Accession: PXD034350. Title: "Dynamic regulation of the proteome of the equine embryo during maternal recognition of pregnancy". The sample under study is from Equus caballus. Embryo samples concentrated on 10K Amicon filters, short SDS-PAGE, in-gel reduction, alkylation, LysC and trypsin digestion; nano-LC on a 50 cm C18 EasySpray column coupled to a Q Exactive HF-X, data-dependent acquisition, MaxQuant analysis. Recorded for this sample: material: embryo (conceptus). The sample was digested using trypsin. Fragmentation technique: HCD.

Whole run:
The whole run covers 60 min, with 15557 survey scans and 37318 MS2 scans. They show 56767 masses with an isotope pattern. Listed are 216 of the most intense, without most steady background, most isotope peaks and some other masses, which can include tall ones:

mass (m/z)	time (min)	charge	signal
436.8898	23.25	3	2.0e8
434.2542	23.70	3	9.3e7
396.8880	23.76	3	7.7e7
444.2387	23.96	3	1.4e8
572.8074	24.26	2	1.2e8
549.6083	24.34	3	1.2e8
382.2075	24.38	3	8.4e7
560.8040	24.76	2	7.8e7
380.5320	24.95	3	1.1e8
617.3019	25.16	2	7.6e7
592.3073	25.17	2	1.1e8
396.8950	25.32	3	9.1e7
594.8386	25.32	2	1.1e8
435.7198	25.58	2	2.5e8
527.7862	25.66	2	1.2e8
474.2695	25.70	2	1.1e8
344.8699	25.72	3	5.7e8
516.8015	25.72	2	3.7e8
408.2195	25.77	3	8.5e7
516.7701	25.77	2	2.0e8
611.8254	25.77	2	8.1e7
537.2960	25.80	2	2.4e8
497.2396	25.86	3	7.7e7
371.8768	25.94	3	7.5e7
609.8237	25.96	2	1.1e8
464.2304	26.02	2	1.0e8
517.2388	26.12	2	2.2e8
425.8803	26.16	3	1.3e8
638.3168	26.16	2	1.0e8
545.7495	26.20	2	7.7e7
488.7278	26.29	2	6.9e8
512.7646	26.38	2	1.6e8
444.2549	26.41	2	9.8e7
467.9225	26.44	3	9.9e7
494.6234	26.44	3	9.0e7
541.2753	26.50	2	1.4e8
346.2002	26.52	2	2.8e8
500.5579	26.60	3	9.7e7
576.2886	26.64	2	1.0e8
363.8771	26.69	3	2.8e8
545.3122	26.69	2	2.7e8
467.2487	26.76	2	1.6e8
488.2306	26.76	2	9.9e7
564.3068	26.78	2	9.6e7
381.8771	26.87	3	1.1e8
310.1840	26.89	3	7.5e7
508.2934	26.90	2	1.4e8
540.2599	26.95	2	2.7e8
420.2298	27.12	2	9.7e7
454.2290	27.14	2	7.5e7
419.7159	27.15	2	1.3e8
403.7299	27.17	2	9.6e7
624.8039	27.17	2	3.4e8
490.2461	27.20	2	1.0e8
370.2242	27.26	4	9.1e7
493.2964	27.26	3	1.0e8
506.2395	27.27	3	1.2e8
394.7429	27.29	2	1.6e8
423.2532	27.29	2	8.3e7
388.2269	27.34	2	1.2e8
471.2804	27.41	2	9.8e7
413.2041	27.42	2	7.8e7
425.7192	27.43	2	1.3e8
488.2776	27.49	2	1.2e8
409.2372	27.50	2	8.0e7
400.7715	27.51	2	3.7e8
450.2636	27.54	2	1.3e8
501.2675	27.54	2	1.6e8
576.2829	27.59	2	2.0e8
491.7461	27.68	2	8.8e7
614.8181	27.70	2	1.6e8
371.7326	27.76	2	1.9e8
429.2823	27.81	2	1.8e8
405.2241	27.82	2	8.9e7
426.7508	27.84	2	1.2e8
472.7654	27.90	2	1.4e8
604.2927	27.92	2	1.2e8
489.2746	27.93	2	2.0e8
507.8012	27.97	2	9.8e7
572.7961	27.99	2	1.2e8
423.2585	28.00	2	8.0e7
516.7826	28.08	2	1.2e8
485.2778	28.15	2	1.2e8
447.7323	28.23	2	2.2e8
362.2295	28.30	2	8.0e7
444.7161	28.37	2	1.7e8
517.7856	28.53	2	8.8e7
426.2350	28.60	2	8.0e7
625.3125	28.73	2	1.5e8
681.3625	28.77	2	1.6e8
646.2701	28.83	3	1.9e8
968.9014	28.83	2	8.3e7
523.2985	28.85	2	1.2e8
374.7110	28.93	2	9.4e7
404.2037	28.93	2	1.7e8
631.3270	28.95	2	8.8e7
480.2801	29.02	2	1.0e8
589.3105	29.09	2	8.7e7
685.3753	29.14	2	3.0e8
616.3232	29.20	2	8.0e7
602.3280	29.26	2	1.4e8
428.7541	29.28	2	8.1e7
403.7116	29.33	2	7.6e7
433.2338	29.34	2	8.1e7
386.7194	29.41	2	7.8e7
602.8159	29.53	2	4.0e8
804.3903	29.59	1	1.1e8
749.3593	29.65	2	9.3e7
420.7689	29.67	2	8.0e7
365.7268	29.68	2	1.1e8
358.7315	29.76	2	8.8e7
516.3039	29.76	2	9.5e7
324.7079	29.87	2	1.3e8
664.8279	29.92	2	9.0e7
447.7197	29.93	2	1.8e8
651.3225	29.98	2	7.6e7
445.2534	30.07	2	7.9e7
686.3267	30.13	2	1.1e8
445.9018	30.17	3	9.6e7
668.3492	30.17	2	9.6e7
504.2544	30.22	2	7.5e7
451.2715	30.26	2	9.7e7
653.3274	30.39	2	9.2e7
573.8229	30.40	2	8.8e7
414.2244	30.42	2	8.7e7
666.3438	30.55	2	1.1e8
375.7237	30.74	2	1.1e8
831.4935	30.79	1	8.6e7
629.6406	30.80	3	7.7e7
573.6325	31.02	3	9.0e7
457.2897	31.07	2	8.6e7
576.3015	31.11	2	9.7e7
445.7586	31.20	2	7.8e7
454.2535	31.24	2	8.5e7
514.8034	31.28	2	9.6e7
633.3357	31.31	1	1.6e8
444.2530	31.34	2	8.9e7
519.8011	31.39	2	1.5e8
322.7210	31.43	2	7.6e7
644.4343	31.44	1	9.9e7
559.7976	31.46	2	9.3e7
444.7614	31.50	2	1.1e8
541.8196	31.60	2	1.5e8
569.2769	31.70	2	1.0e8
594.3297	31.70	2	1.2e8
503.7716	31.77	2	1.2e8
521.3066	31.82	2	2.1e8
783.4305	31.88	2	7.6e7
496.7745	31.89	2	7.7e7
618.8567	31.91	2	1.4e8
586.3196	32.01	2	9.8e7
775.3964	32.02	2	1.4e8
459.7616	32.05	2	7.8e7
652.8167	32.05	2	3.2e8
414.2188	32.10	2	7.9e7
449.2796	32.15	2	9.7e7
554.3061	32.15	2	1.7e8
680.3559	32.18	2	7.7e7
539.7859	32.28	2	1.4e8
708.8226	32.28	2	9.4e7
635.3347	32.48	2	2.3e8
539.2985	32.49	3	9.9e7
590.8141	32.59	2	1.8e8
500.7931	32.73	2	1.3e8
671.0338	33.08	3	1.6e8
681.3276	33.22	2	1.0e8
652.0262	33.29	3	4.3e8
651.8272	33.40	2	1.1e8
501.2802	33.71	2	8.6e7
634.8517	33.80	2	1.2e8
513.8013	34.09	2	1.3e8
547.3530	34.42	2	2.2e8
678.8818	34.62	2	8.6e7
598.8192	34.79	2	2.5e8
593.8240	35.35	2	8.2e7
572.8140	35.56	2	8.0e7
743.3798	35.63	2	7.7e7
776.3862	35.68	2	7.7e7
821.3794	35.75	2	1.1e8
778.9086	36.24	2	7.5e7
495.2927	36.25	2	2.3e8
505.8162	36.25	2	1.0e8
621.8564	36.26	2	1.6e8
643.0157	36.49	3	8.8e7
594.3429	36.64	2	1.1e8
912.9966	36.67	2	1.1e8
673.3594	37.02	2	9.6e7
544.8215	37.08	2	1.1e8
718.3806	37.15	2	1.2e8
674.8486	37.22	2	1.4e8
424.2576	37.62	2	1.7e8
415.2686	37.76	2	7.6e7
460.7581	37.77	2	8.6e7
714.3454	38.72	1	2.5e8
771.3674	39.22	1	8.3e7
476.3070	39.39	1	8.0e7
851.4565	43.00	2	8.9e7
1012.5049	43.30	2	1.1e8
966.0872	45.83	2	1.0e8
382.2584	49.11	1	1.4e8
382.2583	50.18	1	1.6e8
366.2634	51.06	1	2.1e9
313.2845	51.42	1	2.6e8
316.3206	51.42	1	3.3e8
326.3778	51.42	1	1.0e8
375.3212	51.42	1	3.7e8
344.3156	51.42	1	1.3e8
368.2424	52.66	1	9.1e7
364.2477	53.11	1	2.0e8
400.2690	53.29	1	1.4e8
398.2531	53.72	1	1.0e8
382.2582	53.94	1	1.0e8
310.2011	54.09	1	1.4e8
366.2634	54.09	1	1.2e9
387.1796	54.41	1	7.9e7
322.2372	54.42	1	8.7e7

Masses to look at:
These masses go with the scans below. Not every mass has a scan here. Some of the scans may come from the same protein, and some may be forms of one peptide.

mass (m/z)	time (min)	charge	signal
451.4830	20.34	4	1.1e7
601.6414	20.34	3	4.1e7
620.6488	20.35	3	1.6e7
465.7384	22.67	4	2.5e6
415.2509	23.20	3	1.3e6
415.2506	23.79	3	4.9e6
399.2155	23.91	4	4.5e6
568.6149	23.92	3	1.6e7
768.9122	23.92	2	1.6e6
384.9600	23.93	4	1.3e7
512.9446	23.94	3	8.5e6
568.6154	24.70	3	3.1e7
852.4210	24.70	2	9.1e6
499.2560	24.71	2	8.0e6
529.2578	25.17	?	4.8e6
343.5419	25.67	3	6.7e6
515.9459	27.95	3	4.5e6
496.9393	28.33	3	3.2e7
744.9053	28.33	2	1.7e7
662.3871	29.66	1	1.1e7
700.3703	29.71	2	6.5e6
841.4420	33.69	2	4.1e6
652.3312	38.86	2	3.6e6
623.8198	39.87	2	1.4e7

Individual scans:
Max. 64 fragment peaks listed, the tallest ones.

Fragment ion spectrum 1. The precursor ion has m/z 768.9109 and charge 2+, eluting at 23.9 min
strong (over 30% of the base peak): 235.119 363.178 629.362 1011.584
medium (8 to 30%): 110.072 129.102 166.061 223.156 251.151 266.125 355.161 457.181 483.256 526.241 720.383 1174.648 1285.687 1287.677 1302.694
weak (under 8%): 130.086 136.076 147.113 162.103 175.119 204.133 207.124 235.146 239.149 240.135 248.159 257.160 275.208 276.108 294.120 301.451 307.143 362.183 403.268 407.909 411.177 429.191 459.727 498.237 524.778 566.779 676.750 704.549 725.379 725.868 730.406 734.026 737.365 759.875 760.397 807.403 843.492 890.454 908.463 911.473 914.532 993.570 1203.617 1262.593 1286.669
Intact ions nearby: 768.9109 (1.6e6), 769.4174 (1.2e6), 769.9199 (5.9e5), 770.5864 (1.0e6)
Putative IDs:
  PHQYPALTPEQKK - very high
From: Fructose-bisphosphate aldolase (ALDOA, A0A3Q2L254)
Peak identities: {"b2": 235.119, "y9": 1011.584, "y5": 629.362, "b3": 363.178, "y10": 1174.648, "y1-18": 129.102, "imm. H": 110.072, "y12(2+)": 720.383, "b4": 526.241, "y11-17": 1285.687, "int(HQ)": 266.125, "int(PEQK)": 483.256, "y11": 1302.694, "int(PEQ)": 355.161, "y6": 730.406, "a2": 207.124, "y3": 403.268, "b8-18": 890.454, "int(HQY)": 429.191, "y2": 275.208, "precursor-17(2+)": 760.397, "y1": 147.113, "y8": 914.532, "y7": 843.492, "y9-18": 993.570, "imm. Y": 136.076, "b8": 908.463, "y1-17": 130.086, "int(QK)": 257.160}

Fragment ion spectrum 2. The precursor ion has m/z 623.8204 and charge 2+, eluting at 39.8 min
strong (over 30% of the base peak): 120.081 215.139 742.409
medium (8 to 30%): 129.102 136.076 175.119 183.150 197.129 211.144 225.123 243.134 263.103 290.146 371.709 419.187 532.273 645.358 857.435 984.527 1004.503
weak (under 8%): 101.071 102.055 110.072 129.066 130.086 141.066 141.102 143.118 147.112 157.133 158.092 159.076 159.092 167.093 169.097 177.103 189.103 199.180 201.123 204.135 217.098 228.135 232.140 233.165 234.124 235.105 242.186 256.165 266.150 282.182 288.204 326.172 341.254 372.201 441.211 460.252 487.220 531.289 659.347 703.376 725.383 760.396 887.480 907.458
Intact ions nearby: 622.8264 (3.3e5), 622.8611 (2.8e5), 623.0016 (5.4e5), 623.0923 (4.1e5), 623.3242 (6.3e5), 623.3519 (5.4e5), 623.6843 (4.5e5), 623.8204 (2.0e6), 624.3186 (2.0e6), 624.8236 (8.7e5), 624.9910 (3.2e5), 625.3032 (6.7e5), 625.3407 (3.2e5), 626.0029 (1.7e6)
Putative IDs:
  ELFDPIIEDR - very high
From: Creatine kinase B-type (CKB, A0A9L0S9S1)
Peak identities: {"y6": 742.409, "a2": 215.139, "imm. F": 120.081, "y1": 175.119, "y4": 532.273, "y8": 1004.503, "b2": 243.134, "y7": 857.435, "y6(2+)": 371.709, "int(FD)": 263.103, "int(PI-28)": 183.150, "y2": 290.146, "y5": 645.358, "y3": 419.187, "int(PI)": 211.144, "b2-18": 225.123, "y6-17": 725.383, "y1-17": 158.092, "b4-18": 487.220, "a1": 102.055, "int(DPI)": 326.172}

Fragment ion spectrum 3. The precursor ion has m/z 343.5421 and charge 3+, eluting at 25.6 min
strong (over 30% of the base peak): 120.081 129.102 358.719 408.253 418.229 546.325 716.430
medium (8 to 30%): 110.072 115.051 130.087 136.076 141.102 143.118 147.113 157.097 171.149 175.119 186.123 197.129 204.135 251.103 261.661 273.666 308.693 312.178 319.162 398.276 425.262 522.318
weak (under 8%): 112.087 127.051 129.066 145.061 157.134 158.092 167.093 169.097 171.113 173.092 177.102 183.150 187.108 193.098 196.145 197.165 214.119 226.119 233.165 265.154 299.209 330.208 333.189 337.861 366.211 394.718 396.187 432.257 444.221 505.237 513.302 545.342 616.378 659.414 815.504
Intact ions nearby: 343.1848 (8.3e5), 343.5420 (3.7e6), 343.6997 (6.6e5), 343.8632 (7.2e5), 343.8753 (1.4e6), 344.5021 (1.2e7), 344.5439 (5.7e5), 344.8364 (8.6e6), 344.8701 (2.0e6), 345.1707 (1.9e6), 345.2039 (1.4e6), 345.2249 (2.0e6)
Putative IDs:
  GGVVGIKVD[+57.0215]K - moderate
From: Fructose-bisphosphate aldolase (ALDOA, A0A3Q2L254), if the peptide is right
Peak identities: {"y1-18": 129.102, "y7(2+)": 408.253, "y6": 716.430, "y6(2+)": 358.719, "y4": 546.325, "y3": 418.229, "y2": 319.162, "y1": 147.113, "int(VGIK)": 398.276, "y4(2+)": 273.666, "y1-17": 130.087, "a3": 186.123, "b2": 115.051, "y5": 659.414, "b3": 214.119, "y4-17(2+)": 265.154, "y5(2+)": 330.208, "y7": 815.504, "int(IKVD[+57.0215])": 513.302, "int(GIK)": 299.209}

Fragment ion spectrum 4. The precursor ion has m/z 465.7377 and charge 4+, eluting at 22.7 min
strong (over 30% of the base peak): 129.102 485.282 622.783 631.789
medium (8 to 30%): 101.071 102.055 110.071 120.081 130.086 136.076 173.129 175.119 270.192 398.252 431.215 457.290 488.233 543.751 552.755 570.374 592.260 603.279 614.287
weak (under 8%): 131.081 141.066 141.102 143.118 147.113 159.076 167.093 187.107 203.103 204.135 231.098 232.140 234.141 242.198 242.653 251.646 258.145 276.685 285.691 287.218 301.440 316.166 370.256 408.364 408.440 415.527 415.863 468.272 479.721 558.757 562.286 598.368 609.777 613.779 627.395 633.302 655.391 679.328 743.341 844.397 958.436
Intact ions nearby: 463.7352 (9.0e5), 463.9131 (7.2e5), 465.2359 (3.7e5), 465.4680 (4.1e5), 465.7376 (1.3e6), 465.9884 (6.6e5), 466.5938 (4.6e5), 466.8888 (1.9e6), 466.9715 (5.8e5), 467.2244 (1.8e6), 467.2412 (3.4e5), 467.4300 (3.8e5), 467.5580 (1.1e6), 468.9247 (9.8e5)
Putative IDs: unidentified

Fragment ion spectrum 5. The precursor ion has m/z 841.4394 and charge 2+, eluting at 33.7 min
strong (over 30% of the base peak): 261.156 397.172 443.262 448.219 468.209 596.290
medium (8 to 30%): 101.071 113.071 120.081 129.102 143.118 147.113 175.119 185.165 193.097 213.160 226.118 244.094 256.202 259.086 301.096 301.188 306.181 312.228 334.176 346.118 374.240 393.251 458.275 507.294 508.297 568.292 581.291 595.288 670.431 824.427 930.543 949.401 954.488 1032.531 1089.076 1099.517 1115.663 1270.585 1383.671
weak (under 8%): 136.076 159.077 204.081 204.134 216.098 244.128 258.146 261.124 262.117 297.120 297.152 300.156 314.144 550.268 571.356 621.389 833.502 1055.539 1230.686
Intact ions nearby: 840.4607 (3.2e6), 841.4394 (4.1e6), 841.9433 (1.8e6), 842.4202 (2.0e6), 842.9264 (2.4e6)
Putative IDs:
  [+57.0215]-LEQGQAIDDLVPAQK - very low
  LE[+57.0215]QGQAIDDLVPAQK - very low
Positional isomers that this scan does not fully resolve.
From: Creatine kinase B-type (CKB, A0A9L0S9S1), if the peptide is right
Peak identities, taking the likeliest candidate: {"b4-17": 468.209, "y4": 443.262, "y1-18": 129.102, "b5-18": 595.288, "y1": 147.113, "a1": 143.118, "imm. Q": 101.071, "b2": 300.156, "y2-17": 258.146}

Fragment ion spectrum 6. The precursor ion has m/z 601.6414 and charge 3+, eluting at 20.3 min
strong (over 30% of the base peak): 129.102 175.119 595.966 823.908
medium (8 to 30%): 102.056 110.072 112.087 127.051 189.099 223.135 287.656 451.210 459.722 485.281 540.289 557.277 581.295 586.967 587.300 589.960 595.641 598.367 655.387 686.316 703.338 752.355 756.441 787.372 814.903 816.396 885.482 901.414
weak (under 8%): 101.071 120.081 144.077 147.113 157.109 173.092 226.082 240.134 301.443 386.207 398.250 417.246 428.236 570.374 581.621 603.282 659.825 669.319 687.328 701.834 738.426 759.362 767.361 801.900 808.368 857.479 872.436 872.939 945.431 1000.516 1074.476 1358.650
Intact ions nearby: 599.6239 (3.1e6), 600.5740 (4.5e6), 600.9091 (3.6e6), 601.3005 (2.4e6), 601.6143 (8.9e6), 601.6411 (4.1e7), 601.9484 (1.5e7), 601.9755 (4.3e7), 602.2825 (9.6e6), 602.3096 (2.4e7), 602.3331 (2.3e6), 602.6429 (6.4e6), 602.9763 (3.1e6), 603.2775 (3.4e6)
Putative IDs:
  RLQSIGTENTEENRR - very high
From: Fructose-bisphosphate aldolase (ALDOA, A0A3Q2L254)
Peak identities: {"precursor-17(3+)": 595.966, "y14(2+)": 823.908, "y1": 175.119, "y7(2+)": 459.722, "y3(2+)": 223.135, "b8": 885.482, "b6": 655.387, "precursor-18(3+)": 595.641, "y4(2+)": 287.656, "y4-17": 557.277, "b4": 485.281, "b5": 598.367, "imm. E": 102.056, "imm. R-17": 112.087, "b7": 756.441, "b14(2+)": 814.903, "y5-17": 686.316, "y5": 703.338, "y7-17": 901.414, "y6-17": 787.372, "y7-17(2+)": 451.210, "y10(2+)": 603.282, "y13(2+)": 767.361, "a8": 857.479, "b12": 1358.650, "y1-18": 157.109, "y3-17": 428.236, "b7-18": 738.426, "a5": 570.374, "b3": 398.250, "y11(2+)": 659.825, "imm. Q": 101.071}

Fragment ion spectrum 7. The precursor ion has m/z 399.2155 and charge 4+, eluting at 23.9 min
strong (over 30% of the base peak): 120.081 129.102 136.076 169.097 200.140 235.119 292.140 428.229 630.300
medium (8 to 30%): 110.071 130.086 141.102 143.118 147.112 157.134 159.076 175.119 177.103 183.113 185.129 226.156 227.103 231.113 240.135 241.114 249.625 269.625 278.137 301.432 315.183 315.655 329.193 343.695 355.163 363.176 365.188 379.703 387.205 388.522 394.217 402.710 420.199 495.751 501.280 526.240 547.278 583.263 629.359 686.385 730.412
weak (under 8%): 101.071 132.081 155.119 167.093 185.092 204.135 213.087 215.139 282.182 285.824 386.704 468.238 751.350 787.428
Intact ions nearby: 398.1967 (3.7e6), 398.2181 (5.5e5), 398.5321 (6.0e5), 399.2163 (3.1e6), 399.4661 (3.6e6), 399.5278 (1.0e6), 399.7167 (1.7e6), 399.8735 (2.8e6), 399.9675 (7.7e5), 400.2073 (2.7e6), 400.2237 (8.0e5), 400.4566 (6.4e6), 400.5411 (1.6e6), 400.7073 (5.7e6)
Putative IDs:
  [+57.0215]-PHQYPALTPEQKK - very low
  PHQYPALTPE[+57.0215]QKK - very low
  PH[+57.0215]QYPALTPEQKK - very low
  PHQYPALTPEQK[+57.0215]K - very low
Positional isomers that this scan does not fully resolve.
From: Fructose-bisphosphate aldolase (ALDOA, A0A3Q2L254), if the peptide is right
Peak identities, taking the likeliest candidate: {"y1-18": 129.102, "imm. Y": 136.076, "b2": 292.140, "y5": 629.359, "b3": 420.199, "imm. H": 110.071, "y1": 147.112, "b4": 583.263, "y1-17": 130.086, "int(PEQ)": 355.163, "int(HQYP)": 526.240, "y5(2+)": 315.183, "y6": 730.412, "b6": 751.350, "int(PAL)": 282.182, "imm. Q": 101.071}

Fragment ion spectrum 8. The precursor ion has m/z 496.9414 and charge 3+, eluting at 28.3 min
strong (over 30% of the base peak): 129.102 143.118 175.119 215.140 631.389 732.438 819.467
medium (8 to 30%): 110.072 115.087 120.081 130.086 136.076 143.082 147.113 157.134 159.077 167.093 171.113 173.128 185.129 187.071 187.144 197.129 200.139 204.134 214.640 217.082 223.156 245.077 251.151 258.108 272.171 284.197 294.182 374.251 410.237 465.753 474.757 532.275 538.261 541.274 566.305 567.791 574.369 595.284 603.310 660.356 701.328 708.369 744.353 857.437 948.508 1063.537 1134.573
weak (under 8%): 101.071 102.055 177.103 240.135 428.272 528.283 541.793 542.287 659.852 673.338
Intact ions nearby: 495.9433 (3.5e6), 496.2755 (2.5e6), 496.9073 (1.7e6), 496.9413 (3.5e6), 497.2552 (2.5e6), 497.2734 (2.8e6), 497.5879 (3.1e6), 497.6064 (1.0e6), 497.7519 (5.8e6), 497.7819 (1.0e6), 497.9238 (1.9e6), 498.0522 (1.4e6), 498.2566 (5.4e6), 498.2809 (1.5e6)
Putative IDs:
  GILAADESTGSIAKR - very high
From: Fructose-bisphosphate aldolase (ALDOA, A0A3Q2L254)
Peak identities: {"a2": 143.118, "y8": 819.467, "y1": 175.119, "y6": 631.389, "y7": 732.438, "b2": 171.113, "int(LA)": 185.129, "y12(2+)": 603.310, "y11(2+)": 567.791, "int(LA-28)": 157.134, "y10(2+)": 532.275, "int(DE)": 245.077, "y10": 1063.537, "y9": 948.508, "int(AD)": 187.071, "b3": 284.197, "int(AK)": 200.139, "int(AA)": 143.082, "y3": 374.251, "int(AAD)": 258.108, "y9-18(2+)": 465.753, "y5": 574.369, "y11": 1134.573, "y9(2+)": 474.757, "y13(2+) isotope": 660.356, "int(AA-28)": 115.087, "int(ES)": 217.082, "int(TG)": 159.077, "y8(2+)": 410.237, "y13(2+)": 659.852, "imm. E": 102.055}

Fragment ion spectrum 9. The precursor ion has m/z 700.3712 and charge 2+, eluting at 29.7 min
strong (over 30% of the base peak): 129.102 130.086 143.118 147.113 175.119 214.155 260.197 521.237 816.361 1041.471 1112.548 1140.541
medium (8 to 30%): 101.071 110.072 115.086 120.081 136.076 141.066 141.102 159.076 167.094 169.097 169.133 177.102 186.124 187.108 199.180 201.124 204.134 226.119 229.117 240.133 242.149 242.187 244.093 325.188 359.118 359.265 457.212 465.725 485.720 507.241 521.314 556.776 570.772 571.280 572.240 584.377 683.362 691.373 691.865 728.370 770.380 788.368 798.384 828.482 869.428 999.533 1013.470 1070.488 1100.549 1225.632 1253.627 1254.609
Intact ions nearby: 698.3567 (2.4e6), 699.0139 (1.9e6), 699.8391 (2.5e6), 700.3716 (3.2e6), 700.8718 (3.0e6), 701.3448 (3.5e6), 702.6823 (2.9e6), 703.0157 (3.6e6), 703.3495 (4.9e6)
Putative IDs:
  [+57.0215]-ADDGRPFPQVIK - low
  AD[+57.0215]DGRPFPQVIK - very low
Positional isomers that this scan does not fully resolve.
From: Fructose-bisphosphate aldolase (ALDOA, A0A3Q2L254), if the peptide is right
Peak identities, taking the likeliest candidate: {"y1-18": 129.102, "y1": 147.113, "b9": 1041.471, "b9(2+)": 521.237, "a10": 1112.548, "b10": 1140.541, "y2": 260.197, "b7": 816.361, "y1-17": 130.086, "a11": 1225.632, "int(PQ)": 226.119, "b10(2+)": 570.772, "b11": 1253.627, "b5": 572.240, "b2": 244.093, "y5": 584.377, "y2-18": 242.187, "y9(2+)": 521.314, "a7": 788.368, "imm. F": 120.081, "b8(2+)": 457.212, "y3": 359.265, "precursor-17(2+)": 691.865, "a1": 101.071, "precursor-18(2+)": 691.373, "int(PQV)": 325.188, "b3": 359.118}

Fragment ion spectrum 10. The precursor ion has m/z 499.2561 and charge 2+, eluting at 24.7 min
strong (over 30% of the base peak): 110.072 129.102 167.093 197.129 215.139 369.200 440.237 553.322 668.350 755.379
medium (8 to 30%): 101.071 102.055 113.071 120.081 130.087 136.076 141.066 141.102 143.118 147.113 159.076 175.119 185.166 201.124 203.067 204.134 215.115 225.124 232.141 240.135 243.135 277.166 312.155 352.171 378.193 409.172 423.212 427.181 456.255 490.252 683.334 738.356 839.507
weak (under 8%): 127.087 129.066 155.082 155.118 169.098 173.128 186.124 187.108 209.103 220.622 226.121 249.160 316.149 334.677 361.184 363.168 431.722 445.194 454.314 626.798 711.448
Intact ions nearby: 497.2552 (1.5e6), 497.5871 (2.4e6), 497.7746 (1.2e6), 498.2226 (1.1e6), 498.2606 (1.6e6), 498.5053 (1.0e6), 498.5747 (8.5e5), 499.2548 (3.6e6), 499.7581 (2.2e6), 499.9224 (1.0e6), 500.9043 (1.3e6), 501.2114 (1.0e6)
Putative IDs:
  ELSDIAH[+57.0215]R - moderate
From: Fructose-bisphosphate aldolase (ALDOA, A0A3Q2L254), if the peptide is right
Peak identities: {"y6": 755.379, "a2": 215.139, "y3": 440.237, "y4": 553.322, "y2": 369.200, "imm. H": 110.072, "y5": 668.350, "y1": 175.119, "b2-18": 225.124, "y6(2+)": 378.193, "precursor-18(2+)": 490.252, "b4-18": 427.181, "b2": 243.135, "a1": 102.055, "y2-17": 352.171, "int(LS)": 201.124, "int(SD)": 203.067, "y4(2+)": 277.166, "b3-18": 312.155, "y3-17": 423.212, "y6-17": 738.356, "int(LS-28)": 173.128, "y5(2+)": 334.677, "b4": 445.194, "int(LSD)": 316.149}

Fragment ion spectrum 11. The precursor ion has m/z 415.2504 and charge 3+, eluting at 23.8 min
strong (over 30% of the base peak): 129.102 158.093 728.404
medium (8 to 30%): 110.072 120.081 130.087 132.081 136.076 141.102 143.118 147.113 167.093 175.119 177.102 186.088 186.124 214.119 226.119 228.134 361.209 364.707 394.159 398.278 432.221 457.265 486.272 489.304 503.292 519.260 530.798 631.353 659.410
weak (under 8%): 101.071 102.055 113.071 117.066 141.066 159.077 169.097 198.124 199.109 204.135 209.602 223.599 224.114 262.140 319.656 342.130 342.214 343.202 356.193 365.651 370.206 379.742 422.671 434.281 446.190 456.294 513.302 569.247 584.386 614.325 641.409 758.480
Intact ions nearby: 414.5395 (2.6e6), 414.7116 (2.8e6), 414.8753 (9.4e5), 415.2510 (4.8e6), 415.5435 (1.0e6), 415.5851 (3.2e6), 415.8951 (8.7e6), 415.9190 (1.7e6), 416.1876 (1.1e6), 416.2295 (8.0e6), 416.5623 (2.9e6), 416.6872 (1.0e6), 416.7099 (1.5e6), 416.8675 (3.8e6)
Putative IDs:
  [+57.0215]-SKGGVVGIKVDK - low
  SK[+57.0215]GGVVGIKVDK - very low
Positional isomers that this scan does not fully resolve.
From: Fructose-bisphosphate aldolase (ALDOA, A0A3Q2L254), if the peptide is right
Peak identities, taking the likeliest candidate: {"y1-18": 129.102, "y6": 659.410, "y1": 147.113, "y1-17": 130.087, "y3": 361.209, "y4": 489.304, "b5": 486.272, "y2": 262.140, "y7": 758.480, "a1": 117.066, "y7(2+)": 379.742, "y3-18": 343.202}

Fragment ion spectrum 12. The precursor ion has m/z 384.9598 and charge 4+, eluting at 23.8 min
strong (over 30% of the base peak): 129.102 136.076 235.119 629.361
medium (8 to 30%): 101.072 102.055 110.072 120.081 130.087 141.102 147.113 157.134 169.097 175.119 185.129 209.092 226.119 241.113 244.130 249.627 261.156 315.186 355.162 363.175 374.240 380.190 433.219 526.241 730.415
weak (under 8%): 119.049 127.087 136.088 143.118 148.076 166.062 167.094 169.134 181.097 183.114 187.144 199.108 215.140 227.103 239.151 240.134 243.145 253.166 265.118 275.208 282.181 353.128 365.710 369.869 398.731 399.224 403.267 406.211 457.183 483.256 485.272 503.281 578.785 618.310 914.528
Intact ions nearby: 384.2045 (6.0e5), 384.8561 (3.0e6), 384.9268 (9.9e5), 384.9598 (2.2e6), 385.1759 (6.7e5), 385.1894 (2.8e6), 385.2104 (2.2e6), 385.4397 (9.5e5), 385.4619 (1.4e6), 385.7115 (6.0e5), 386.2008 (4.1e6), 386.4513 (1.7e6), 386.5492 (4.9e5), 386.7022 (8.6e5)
The same neutral mass as scan 1, at another charge and at about the same time. Recurring here: scan 1's b3, b4, y1, y2, y3, y5, y6 and y8.
Putative IDs:
  PHQYPALTPEQKK - very high
From: Fructose-bisphosphate aldolase (ALDOA, A0A3Q2L254)
Peak identities: {"imm. Y": 136.076, "y1-18": 129.102, "b2": 235.119, "y5": 629.361, "b3": 363.175, "y1": 147.113, "imm. H": 110.072, "int(PA-28)": 141.102, "b4": 526.241, "int(PA)": 169.097, "imm. E": 102.055, "y5(2+)": 315.186, "imm. Q": 101.072, "y1-17": 130.087, "y6": 730.415, "int(PEQ)": 355.162, "int(PE-18)": 209.092, "int(AL-28)": 157.134, "int(AL)": 185.129, "y6(2+)": 365.710, "int(LT-28)": 187.144, "int(TP-18)": 181.097, "int(PE)": 227.103, "int(PEQK)": 483.256, "y8": 914.528, "int(LT)": 215.140, "int(PAL)": 282.181, "y2": 275.208, "int(TP)": 199.108, "y3": 403.267}

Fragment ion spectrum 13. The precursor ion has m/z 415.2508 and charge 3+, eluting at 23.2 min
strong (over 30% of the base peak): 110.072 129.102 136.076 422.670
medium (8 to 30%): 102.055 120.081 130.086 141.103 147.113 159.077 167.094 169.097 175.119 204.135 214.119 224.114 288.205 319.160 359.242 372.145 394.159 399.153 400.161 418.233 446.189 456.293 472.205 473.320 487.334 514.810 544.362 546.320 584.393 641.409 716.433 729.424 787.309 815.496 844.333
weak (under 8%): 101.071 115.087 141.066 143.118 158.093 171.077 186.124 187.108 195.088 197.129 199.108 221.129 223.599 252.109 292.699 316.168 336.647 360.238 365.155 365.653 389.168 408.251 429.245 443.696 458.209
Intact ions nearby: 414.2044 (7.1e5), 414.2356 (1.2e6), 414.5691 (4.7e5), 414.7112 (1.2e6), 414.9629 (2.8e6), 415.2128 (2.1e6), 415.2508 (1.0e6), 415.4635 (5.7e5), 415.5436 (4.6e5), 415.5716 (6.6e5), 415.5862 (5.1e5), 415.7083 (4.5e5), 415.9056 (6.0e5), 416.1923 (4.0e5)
Putative IDs:
  SKGGVVGIKVD[+57.0215]K - moderate
From: Fructose-bisphosphate aldolase (ALDOA, A0A3Q2L254), if the peptide is right
Peak identities: {"y1-18": 129.102, "y6": 716.433, "y10(2+)": 514.810, "y3": 418.233, "y5-18": 641.409, "y1": 147.113, "y7": 815.496, "y1-17": 130.086, "y4": 546.320, "y2": 319.160, "y7(2+)": 408.251, "b2-17": 199.108, "b5": 429.245}

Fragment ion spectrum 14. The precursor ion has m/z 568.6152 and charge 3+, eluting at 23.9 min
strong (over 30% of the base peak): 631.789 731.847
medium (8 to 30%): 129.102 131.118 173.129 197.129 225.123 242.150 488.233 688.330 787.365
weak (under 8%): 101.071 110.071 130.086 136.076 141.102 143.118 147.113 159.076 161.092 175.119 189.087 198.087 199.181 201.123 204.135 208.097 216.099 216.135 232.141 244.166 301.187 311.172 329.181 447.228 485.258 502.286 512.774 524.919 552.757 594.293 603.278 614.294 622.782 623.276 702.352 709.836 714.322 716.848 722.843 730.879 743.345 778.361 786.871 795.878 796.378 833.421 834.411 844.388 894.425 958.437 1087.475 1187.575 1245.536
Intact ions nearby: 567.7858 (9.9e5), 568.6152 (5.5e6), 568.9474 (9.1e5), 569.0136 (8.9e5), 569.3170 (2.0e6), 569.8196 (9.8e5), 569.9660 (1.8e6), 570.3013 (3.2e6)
Putative IDs: not identified

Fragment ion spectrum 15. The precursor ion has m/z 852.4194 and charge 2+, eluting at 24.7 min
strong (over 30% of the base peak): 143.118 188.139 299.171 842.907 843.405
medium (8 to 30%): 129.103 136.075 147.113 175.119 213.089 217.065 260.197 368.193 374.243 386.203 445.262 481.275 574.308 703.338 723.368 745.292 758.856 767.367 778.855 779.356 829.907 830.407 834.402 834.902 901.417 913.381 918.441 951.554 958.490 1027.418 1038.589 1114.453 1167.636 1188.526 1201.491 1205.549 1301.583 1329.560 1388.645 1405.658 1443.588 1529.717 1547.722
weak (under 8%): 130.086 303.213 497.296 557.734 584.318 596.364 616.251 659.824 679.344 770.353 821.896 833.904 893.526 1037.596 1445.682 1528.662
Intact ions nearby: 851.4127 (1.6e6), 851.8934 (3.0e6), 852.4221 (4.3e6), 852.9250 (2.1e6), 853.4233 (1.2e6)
Compared with scan 6, the neutral mass is about 99.08 Da lighter. Recurring here: that scan's y1, y5, y11(2+) and y13(2+). Shifted by that mass: scan 6's b3 to 299.171 (b2 here), b4 to 386.203 (b3 here).
Putative IDs:
  [+57.0215]-LQSIGTENTEENRR - high
From: Fructose-bisphosphate aldolase (ALDOA, A0A3Q2L254)
Peak identities: {"precursor-18(2+)": 843.405, "a1": 143.118, "b2": 299.171, "y10-17": 1188.526, "y12-17": 1388.645, "y1": 175.119, "b3": 386.203, "b3-18": 368.193, "y3": 445.262, "b4-18": 481.275, "y13(2+)": 767.367, "y5": 703.338, "y4": 574.308, "y10": 1205.549, "b13": 1529.717, "y7-17": 901.417, "y7": 918.441, "y13-17(2+)": 758.856, "y12": 1405.658, "y11(2+)": 659.824}

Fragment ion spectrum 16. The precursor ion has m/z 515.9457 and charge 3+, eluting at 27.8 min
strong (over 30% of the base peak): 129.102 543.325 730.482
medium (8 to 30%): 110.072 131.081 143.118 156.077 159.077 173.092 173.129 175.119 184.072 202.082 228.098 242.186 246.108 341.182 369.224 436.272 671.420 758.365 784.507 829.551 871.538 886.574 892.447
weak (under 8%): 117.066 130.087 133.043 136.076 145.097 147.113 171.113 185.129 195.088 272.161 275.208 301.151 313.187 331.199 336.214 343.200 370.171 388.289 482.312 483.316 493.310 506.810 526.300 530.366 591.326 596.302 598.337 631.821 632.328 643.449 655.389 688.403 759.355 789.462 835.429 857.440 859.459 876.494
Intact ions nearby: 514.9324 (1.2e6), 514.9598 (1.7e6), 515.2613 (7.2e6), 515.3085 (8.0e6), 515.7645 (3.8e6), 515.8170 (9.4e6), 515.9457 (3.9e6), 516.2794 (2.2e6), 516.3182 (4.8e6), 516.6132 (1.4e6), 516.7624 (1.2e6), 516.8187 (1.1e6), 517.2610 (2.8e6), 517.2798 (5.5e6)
Putative IDs:
  GILAADESTGSIAK[+57.0215]R - very low
From: Fructose-bisphosphate aldolase (ALDOA, A0A3Q2L254), if the peptide is right
Peak identities: {"a2": 143.118, "y1": 175.119, "y12(2+) isotope": 632.328, "y11(2+)": 596.302, "y6": 688.403, "y8": 876.494, "y12(2+)": 631.821, "b2": 171.113, "y7": 789.462, "y8-17": 859.459}

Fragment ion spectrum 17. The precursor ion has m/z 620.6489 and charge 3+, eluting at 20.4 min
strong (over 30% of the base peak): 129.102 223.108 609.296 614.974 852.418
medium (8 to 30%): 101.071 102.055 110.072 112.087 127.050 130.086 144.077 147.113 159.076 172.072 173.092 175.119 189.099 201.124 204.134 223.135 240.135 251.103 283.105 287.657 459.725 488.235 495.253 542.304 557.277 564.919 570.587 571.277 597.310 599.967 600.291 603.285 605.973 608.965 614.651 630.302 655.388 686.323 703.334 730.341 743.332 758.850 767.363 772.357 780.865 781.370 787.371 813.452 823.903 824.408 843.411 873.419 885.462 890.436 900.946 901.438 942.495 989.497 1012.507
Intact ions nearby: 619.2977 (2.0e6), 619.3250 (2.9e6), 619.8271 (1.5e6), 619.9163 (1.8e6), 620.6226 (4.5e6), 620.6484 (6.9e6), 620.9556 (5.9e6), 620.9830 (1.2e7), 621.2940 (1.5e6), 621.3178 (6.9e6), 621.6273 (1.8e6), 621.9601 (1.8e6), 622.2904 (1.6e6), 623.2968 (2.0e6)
Putative IDs: not identified

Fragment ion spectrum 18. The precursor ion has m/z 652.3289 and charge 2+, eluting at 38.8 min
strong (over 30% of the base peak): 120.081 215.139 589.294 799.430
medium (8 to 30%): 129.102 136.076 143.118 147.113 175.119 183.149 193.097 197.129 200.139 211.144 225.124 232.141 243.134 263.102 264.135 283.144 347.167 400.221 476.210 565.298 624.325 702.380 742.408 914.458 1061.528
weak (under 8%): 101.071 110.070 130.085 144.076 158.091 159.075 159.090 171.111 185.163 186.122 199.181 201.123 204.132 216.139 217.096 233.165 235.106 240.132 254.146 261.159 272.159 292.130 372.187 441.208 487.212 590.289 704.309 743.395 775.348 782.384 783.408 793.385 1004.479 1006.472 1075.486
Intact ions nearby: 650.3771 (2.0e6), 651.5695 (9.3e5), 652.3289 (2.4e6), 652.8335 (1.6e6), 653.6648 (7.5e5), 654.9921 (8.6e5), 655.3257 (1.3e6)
Relative to scan 2, the neutral mass is about 57.02 Da heavier. The peaks in common include that scan's b2 and y1. Shifted by that mass: that scan's y2 to 347.167, y3 to 476.210, y4 to 589.294, y5 to 702.380, y6 to 799.430.
Putative IDs:
  ELFDPIIED[+57.0215]R - moderate
From: Creatine kinase B-type (CKB, A0A9L0S9S1), if the peptide is right
Peak identities: {"y6": 799.430, "imm. F": 120.081, "a2": 215.139, "y4": 589.294, "b2": 243.134, "int(FD)": 263.102, "y7": 914.458, "y1": 175.119, "y3": 476.210, "y8": 1061.528, "int(PI-28)": 183.149, "y2": 347.167, "y5": 702.380, "int(PI)": 211.144, "y6(2+)": 400.221, "b2-18": 225.124, "int(LF-28)": 233.165, "int(LF)": 261.159, "b3-18": 372.187, "int(FD-28)": 235.106, "y1-17": 158.091}

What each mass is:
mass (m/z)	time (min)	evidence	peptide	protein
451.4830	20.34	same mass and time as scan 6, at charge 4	RLQSIGTENTEENRR	ALDOA
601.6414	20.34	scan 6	RLQSIGTENTEENRR	ALDOA
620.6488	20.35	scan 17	unknown	-
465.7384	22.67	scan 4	unknown	-
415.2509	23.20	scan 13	SKGGVVGIKVD[+57.0215]K (uncertain)	ALDOA, if the peptide is right
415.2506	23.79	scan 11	[+57.0215]-SKGGVVGIKVDK (uncertain)	ALDOA, if the peptide is right
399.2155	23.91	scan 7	[+57.0215]-PHQYPALTPEQKK (only a guess)	ALDOA, if the peptide is right
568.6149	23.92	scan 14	unknown	-
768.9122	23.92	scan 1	PHQYPALTPEQKK	ALDOA
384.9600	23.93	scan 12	PHQYPALTPEQKK	ALDOA
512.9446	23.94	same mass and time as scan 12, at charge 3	PHQYPALTPEQKK	ALDOA
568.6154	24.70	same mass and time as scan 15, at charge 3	[+57.0215]-LQSIGTENTEENRR	ALDOA
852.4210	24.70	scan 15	[+57.0215]-LQSIGTENTEENRR	ALDOA
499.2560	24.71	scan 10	ELSDIAH[+57.0215]R (uncertain)	ALDOA, if the peptide is right
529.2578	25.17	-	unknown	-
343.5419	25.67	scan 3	GGVVGIKVD[+57.0215]K (uncertain)	ALDOA, if the peptide is right
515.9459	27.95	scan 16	GILAADESTGSIAK[+57.0215]R (only a guess)	ALDOA, if the peptide is right
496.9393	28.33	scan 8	GILAADESTGSIAKR	ALDOA
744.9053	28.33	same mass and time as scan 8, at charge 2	GILAADESTGSIAKR	ALDOA
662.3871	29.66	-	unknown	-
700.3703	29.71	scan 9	[+57.0215]-ADDGRPFPQVIK (only a guess)	ALDOA, if the peptide is right
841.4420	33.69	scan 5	[+57.0215]-LEQGQAIDDLVPAQK (only a guess)	CKB, if the peptide is right
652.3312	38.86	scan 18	ELFDPIIED[+57.0215]R (uncertain)	CKB, if the peptide is right
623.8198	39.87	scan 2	ELFDPIIEDR	CKB

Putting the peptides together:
- Scans 1, 6, 8, 12 and 15: 4 peptides of Fructose-bisphosphate aldolase (ALDOA, A0A3Q2L254). These scans cover residues 46-58 and 73-101 of its 408 residues. Scans 3, 7, 9, 10, 11, 13 and 16 may belong here too.